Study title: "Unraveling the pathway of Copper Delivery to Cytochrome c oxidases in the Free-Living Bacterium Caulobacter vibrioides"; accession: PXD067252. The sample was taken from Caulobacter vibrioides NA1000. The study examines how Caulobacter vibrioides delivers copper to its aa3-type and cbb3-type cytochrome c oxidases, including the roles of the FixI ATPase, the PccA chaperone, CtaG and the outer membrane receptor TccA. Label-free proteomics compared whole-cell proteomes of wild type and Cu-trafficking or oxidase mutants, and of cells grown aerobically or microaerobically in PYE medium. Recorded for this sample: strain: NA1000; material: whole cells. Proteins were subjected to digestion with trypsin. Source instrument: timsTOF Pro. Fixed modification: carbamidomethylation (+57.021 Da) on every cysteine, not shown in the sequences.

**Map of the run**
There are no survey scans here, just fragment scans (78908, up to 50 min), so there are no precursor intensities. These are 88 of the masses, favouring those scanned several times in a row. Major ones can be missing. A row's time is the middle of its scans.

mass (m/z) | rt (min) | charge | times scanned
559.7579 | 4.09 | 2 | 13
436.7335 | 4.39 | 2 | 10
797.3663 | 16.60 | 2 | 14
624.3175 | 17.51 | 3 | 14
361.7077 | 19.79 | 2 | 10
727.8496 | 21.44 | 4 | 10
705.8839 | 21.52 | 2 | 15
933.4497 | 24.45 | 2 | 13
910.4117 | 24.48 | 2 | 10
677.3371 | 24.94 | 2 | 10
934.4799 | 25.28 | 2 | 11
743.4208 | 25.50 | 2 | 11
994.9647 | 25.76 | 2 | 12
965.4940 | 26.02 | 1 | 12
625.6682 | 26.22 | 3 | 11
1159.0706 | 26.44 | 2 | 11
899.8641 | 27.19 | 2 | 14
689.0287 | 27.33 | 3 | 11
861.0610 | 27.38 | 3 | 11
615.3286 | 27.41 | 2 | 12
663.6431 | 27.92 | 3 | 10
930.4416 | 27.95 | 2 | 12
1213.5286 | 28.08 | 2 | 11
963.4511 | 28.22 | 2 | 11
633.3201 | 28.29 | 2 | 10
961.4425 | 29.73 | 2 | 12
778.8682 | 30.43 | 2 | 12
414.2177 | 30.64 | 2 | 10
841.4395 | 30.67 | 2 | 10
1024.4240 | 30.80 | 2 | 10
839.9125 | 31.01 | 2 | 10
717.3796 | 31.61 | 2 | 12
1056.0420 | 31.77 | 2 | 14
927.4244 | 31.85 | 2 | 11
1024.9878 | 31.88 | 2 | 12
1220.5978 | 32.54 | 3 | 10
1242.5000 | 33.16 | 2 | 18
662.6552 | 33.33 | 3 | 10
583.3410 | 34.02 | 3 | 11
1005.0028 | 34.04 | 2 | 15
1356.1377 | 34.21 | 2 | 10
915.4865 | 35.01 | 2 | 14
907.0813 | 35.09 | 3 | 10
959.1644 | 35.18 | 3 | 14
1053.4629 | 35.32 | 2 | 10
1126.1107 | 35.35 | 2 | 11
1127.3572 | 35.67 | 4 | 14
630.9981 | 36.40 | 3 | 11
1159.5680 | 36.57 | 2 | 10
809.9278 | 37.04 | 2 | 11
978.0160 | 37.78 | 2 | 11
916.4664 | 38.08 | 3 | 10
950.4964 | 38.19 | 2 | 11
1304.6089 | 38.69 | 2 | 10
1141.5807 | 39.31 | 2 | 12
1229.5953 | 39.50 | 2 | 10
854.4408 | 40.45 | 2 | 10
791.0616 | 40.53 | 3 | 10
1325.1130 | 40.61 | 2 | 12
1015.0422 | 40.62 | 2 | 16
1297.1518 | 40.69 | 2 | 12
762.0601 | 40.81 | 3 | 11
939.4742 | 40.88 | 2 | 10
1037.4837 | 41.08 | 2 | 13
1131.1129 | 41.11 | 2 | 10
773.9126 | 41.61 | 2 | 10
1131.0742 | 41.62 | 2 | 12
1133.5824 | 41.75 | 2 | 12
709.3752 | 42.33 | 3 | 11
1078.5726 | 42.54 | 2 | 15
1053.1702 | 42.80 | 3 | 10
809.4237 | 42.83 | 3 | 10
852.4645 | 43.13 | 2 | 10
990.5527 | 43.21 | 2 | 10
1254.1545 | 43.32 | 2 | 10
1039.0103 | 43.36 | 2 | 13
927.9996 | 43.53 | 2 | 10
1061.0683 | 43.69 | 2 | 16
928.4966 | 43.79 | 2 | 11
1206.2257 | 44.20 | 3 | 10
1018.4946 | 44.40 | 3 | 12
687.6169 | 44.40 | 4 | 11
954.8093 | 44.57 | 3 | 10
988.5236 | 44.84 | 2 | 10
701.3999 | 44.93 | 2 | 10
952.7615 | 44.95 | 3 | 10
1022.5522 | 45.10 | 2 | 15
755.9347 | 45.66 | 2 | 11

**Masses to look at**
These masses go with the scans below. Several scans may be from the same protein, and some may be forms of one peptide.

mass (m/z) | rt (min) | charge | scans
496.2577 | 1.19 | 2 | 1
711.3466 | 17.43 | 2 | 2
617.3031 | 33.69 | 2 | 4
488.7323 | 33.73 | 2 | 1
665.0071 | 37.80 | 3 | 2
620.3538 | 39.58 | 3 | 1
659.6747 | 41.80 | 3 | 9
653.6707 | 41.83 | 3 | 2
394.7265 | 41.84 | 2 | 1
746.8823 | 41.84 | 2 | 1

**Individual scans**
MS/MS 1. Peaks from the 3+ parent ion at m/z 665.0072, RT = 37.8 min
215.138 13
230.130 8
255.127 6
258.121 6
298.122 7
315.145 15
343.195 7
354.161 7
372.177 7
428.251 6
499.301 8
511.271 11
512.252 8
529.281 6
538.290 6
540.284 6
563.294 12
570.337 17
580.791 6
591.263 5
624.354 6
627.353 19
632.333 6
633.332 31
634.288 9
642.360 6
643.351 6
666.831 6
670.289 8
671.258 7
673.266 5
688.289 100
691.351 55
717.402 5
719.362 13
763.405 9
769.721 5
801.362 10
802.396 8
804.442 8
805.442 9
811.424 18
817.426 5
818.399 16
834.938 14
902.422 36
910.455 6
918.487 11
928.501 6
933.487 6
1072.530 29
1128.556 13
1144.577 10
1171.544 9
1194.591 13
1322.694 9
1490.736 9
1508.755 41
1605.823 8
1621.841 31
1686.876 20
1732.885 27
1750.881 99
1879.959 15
Match: EIELADKFENLGAQM[Oxidation]IR
Estimated confidence: 99%
Fragment annotation:
215.14: a2
372.18: b3
428.25: internal-LADK
499.30: y4-CH4SO
538.29: b5-H2O
563.29: y4
570.34: y5-CH4SO
691.35: y6
719.36: y12 2+
804.44: y7
811.42: y14 2+
918.49: y8
1194.59: y10
1322.69: y11
1490.74: y13-H2O
1508.76: y13
1621.84: y14
1686.88: y15-CH4SO
1732.89: y15-H2O
1750.88: y15
Likely also present: WAGLTLPGDEDR, 2+, precursor 665.32. Ions: b3 315.15, b5 529.28, b6 642.36, y6 688.29, y8 902.42, y10 1072.53

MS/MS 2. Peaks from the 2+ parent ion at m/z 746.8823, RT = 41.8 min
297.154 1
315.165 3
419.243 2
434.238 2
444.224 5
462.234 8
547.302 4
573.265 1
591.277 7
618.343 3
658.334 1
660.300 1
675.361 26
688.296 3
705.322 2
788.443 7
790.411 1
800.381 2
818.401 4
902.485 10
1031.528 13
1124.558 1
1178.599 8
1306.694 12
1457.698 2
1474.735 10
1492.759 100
Match: ADKFENLGAQMIR
Estimated confidence: 99%
Fragment annotation:
297.15: b3-H2O
315.17: b3
419.24: y3
434.24: a4
444.22: b4-H2O
462.23: b4
547.30: y4
573.27: b5-H2O
591.28: b5
618.34: y5
658.33: y6-NH3
675.36: y6
688.30: b6-NH3
705.32: b6
788.44: y7
790.41: a7
818.40: b7
902.49: y8
1031.53: y9
1178.60: y10
1306.69: y11
1492.76: p

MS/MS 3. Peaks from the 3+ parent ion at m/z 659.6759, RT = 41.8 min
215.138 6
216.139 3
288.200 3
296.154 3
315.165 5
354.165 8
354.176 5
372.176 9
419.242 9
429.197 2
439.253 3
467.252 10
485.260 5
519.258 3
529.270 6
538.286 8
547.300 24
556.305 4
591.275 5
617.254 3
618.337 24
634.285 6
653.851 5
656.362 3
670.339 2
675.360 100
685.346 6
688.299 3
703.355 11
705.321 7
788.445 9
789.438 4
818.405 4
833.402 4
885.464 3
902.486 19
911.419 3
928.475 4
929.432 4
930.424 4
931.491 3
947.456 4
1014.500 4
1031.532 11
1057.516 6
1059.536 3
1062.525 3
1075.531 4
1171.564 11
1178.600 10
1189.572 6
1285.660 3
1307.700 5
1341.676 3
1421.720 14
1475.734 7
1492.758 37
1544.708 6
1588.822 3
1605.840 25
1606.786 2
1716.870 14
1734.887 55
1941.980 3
Relative to scan 1, the neutral mass is about 15.99 Da lighter. The peaks in common include that scan's b3. Moved by the same mass: scan 1's y4 to 547.30, y6 to 675.36, y7 to 788.45, y8 to 902.49, y10 to 1178.60.
Match: EIELADKFENLGAQMIR
Estimated confidence: 99%
Fragment annotation:
215.14: a2
288.20: y2
315.17: internal-ADK
354.17: b3-H2O
372.18: b3
419.24: y3
429.20: internal-ELAD
467.25: b4-H2O
485.26: b4
519.26: internal-KFEN
538.29: b5-H2O
547.30: y4
618.34: y5
653.85: y11 2+
675.36: y6
788.45: y7
885.46: y8-NH3
902.49: y8
928.48: b8-H2O
1014.50: y9-NH3
1031.53: y9
1057.52: b9-H2O
1075.53: b9
1171.56: b10-H2O
1178.60: y10
1189.57: b10
1341.68: b12-H2O
1421.72: y12
1475.73: y13-NH3
1492.76: y13
1588.82: y14-NH3
1605.84: y14
1716.87: y15-H2O
1734.89: y15

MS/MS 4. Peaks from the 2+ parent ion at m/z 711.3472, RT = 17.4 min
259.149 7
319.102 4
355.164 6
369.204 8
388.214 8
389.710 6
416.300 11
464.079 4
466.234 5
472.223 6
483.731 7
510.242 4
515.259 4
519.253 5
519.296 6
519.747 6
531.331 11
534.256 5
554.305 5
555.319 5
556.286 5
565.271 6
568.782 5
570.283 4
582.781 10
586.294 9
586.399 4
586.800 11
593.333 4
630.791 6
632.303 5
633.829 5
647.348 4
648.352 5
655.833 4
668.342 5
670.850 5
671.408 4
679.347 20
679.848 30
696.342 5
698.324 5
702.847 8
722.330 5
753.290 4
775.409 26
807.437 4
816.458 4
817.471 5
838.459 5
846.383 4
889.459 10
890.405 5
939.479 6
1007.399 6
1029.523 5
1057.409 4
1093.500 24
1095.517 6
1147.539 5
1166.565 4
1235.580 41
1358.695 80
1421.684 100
Match: SVAAGM[Oxidation]NPM[Oxidation]DLKR
Estimated confidence: 99%
Fragment annotation:
388.21: y6 2+
416.30: y3
510.24: y8-NH3 2+
531.33: y4
582.78: y10 2+
679.35: p-CH4SO 2+
679.85: p-CH4SO 2+ isotope
702.85: p-NH3 2+
775.41: y6
889.46: y7
1029.52: y9-CH4SO
1093.50: y9
1147.54: y10-NH3
1235.58: y11
1421.68: p

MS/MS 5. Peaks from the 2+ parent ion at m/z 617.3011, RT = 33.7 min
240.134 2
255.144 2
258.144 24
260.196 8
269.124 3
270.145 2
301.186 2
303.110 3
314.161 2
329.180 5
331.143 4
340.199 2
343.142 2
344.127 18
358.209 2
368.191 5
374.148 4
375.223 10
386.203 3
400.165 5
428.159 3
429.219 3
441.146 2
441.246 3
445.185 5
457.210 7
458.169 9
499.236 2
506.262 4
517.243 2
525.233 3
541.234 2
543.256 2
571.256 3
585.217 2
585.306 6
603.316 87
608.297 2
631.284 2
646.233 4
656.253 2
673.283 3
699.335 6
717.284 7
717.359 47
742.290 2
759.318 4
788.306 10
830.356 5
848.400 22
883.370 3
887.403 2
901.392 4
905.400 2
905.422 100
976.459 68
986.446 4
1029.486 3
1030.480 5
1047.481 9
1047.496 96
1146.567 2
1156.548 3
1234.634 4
Match: SVAAGMNPMDLK
Estimated confidence: 99%
Fragment annotation:
240.13: b3-H2O
258.14: b3
260.20: y2
301.19: a4
303.11: internal-GMN
329.18: b4
331.14: internal-AAGM
343.14: internal-MNP
344.13: internal-PMD
358.21: a5
368.19: b5-H2O
374.15: internal-AGMN
375.22: y3
386.20: b5
400.17: internal-GMNP
457.21: internal-PMDL
458.17: internal-NPMD
499.24: b6-H2O
506.26: y4
517.24: b6
585.31: y5-H2O
603.32: y5
608.30: p-H2O 2+
631.28: b7
717.36: y6
848.40: y7
887.40: y8-H2O
905.42: y8
976.46: y9
1029.49: y10-H2O
1047.50: y10
1146.57: y11

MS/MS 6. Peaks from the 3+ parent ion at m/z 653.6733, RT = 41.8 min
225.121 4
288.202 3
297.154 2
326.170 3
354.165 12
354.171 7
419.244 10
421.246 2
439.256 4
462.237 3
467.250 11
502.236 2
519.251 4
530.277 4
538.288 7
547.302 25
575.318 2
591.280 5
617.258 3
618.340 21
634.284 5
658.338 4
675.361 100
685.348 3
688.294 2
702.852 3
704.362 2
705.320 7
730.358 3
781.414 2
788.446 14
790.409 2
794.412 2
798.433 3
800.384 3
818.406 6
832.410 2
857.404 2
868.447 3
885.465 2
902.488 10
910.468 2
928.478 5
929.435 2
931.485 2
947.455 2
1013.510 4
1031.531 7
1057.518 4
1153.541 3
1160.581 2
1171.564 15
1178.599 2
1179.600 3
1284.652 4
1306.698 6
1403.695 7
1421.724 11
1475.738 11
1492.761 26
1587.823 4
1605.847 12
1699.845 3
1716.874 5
Relative to scan 3, this peptide measures about 18.01 Da lighter. The peaks in common include that scan's y6, y7, y8, y9, y10, y12, y13 and y14. Moved by the same mass: scan 3's b3 to 354.17, b4 to 467.25, b9 to 1057.52, b10 to 1171.56.
Match: [Glu->pyro-Glu]-EIELADKFENLGAQMIR
Estimated confidence: 60%
Fragment annotation:
225.12: b2
288.20: y2
326.17: a3
354.17: b3
419.24: y3
439.26: a4
462.24: internal-ADKF
467.25: b4
530.28: y4-NH3
538.29: b5
547.30: y4
618.34: y5
658.34: y6-NH3
675.36: y6
702.85: y12-NH3 2+
781.41: b7
788.45: y7
885.47: y8-NH3
902.49: y8
910.47: b8-H2O
928.48: b8
1031.53: y9
1057.52: b9
1160.58: y10-H2O
1171.56: b10
1178.60: y10
1284.65: b11
1306.70: y11
1421.72: y12
1475.74: y13-NH3
1492.76: y13
1587.82: y14-H2O
1605.85: y14
1716.87: y15-H2O

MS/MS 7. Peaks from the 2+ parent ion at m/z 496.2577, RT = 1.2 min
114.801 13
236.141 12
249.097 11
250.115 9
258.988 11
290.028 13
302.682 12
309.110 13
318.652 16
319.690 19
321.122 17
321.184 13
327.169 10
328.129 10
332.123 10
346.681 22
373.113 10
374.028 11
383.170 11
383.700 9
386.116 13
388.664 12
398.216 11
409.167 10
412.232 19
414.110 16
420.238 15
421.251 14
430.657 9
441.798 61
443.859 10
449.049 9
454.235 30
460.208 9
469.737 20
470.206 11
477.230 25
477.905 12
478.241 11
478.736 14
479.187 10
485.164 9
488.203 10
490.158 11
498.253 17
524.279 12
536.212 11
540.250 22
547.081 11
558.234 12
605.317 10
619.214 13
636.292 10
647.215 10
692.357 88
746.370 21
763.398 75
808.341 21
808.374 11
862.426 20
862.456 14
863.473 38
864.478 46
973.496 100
Match: EVASKTNDK
Estimated confidence: 99%
Fragment annotation:
346.68: y6 2+
460.21: y4-NH3
477.23: y4
498.25: b5-NH3
605.32: y5
692.36: y6
746.37: y7-NH3
763.40: y7
862.46: y8

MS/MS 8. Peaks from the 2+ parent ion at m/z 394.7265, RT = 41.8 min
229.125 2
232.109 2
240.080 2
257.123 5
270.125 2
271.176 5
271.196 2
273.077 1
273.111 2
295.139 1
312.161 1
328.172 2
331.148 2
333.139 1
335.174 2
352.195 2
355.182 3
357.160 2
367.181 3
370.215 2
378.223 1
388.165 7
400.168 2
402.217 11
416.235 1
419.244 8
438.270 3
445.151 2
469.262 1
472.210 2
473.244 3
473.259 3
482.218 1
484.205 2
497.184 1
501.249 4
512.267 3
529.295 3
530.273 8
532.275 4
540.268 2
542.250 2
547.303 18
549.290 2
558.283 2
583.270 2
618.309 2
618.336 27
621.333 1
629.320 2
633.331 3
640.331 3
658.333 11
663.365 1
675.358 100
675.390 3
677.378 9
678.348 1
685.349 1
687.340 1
Compared with scan 2, this peptide measures about 704.31 Da lighter. The peaks in common include scan 2's y3, y4, y5 and y6.
Match: LGAQMIR
Estimated confidence: 99%
Fragment annotation:
257.12: internal-GAQ
271.18: y2-NH3
352.20: b4-H2O
370.22: b4
388.17: internal-GAQM
402.22: y3-NH3
419.24: y3
501.25: b5
529.30: y4-H2O
530.27: y4-NH3
547.30: y4
618.34: y5
658.33: y6-NH3
675.36: y6

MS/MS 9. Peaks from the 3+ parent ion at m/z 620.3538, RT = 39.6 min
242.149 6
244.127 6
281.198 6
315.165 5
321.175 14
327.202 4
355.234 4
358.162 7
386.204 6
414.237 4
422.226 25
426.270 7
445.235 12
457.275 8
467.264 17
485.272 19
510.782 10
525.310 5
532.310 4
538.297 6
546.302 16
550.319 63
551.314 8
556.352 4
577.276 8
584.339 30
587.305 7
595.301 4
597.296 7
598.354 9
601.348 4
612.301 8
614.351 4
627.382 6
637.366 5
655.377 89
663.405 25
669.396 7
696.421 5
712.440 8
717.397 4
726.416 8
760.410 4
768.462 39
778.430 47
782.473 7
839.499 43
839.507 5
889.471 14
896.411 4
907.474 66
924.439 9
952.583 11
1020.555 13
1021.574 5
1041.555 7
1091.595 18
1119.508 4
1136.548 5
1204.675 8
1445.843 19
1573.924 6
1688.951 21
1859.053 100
Match: GIDKAVAIAIEDIKTSSK
Estimated confidence: 99%
Fragment annotation:
242.15: internal-AVA
244.13: internal-DK
315.17: internal-DKA
321.18: y3
355.23: internal-AVAI
358.16: internal-IED
414.24: b4
422.23: y4
445.24: y8-H2O 2+
457.28: a5
467.26: b5-H2O
485.27: b5
510.78: y9 2+
525.31: y15 3+
532.31: y5-H2O
546.30: y10 2+
550.32: y5
584.34: b6
601.35: y17 3+
614.35: p-H2O 3+
627.38: a7
637.37: b7-H2O
655.38: b7
663.41: y6
768.46: b8
778.43: y7
839.50: b9
889.47: y8-H2O
907.47: y8
952.58: b10
1020.56: y9
1091.60: y10
1204.68: y11
1573.92: y15
1688.95: y16
1859.05: p

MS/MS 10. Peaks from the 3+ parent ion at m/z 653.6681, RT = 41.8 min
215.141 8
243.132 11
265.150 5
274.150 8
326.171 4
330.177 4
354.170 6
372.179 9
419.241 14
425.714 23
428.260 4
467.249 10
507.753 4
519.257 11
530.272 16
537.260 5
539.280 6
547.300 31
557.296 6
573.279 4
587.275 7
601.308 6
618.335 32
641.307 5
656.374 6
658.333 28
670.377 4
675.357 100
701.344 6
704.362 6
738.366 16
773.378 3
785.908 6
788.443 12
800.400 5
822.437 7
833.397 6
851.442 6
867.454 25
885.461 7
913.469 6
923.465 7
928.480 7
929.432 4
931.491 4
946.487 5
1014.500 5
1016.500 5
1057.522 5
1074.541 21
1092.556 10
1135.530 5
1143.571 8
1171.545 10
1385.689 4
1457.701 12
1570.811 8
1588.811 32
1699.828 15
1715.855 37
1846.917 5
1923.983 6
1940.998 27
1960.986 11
Match: EIELAD[Dehydrated]KFENLGAQMIR
Estimated confidence: 45%
Next best: EIELADKFE[Dehydrated]NLGAQMIR (35%)
Same sequence; the site is what is uncertain.
Fragment annotation for the first candidate:
215.14: a2
243.13: b2
274.15: y4 2+
354.17: b3-H2O
372.18: b3
419.24: y3
467.25: b4-H2O
507.75: y9-NH3 2+
519.26: internal-KFEN
530.27: y4-NH3
547.30: y4
601.31: y5-NH3
618.34: y5
658.33: y6-NH3
675.36: y6
785.91: y14-NH3 2+
788.44: y7
885.46: y8-NH3
928.48: b8
1014.50: y9-NH3
1057.52: b9
1171.55: b10
1385.69: y12-H2O
1457.70: y13-NH3
1570.81: y14-NH3
1699.83: y15-NH3

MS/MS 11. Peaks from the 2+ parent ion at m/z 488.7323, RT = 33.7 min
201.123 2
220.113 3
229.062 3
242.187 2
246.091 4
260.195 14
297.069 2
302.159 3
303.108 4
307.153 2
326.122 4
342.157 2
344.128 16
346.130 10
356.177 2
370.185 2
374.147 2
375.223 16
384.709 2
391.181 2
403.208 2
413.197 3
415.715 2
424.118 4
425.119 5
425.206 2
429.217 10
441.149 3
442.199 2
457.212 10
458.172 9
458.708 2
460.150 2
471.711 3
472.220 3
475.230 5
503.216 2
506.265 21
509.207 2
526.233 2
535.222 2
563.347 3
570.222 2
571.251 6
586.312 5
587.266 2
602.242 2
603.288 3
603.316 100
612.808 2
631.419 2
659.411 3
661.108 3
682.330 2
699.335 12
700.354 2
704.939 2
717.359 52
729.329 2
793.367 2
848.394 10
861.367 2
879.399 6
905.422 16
Against scan 5, the neutral mass is about 257.14 Da lighter. Recurring here: that scan's y2, y3, y4, y5, y6, y7 and y8. Moved by the same mass: scan 5's b7 to 374.15 (b4 here).
Match: AGMNPMDLK
Estimated confidence: 99%
Fragment annotation:
242.19: y2-H2O
246.09: internal-MN
260.20: y2
302.16: y5 2+
344.13: internal-PMD
374.15: b4
375.22: y3
457.21: internal-PMDL
458.17: internal-NPMD
506.27: y4
602.24: b6
603.32: y5
717.36: y6
848.39: y7
905.42: y8

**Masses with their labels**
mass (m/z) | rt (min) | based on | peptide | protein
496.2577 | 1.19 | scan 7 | EVASKTNDK | groEL
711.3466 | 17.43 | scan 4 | SVAAGM[Oxidation]NPM[Oxidation]DLKR | groEL
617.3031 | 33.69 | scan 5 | SVAAGMNPMDLK | groEL
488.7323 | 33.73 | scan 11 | AGMNPMDLK | groEL
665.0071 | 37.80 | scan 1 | EIELADKFENLGAQM[Oxidation]IR | groEL
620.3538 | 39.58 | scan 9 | GIDKAVAIAIEDIKTSSK | groEL
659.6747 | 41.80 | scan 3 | EIELADKFENLGAQMIR | groEL
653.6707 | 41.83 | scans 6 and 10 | [Glu->pyro-Glu]-EIELADKFENLGAQMIR (uncertain) | groEL, if the peptide is right
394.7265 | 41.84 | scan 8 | LGAQMIR | groEL
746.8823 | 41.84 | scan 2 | ADKFENLGAQMIR | groEL

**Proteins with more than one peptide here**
- Scans 1, 2, 3, 4, 5, 7, 8, 9, 10 and 11: 8 peptides of Chaperonin GroEL (groEL, B8H163). These scans cover residues 59-84 and 106-136 of its 547 residues. Scan 6 may belong here too.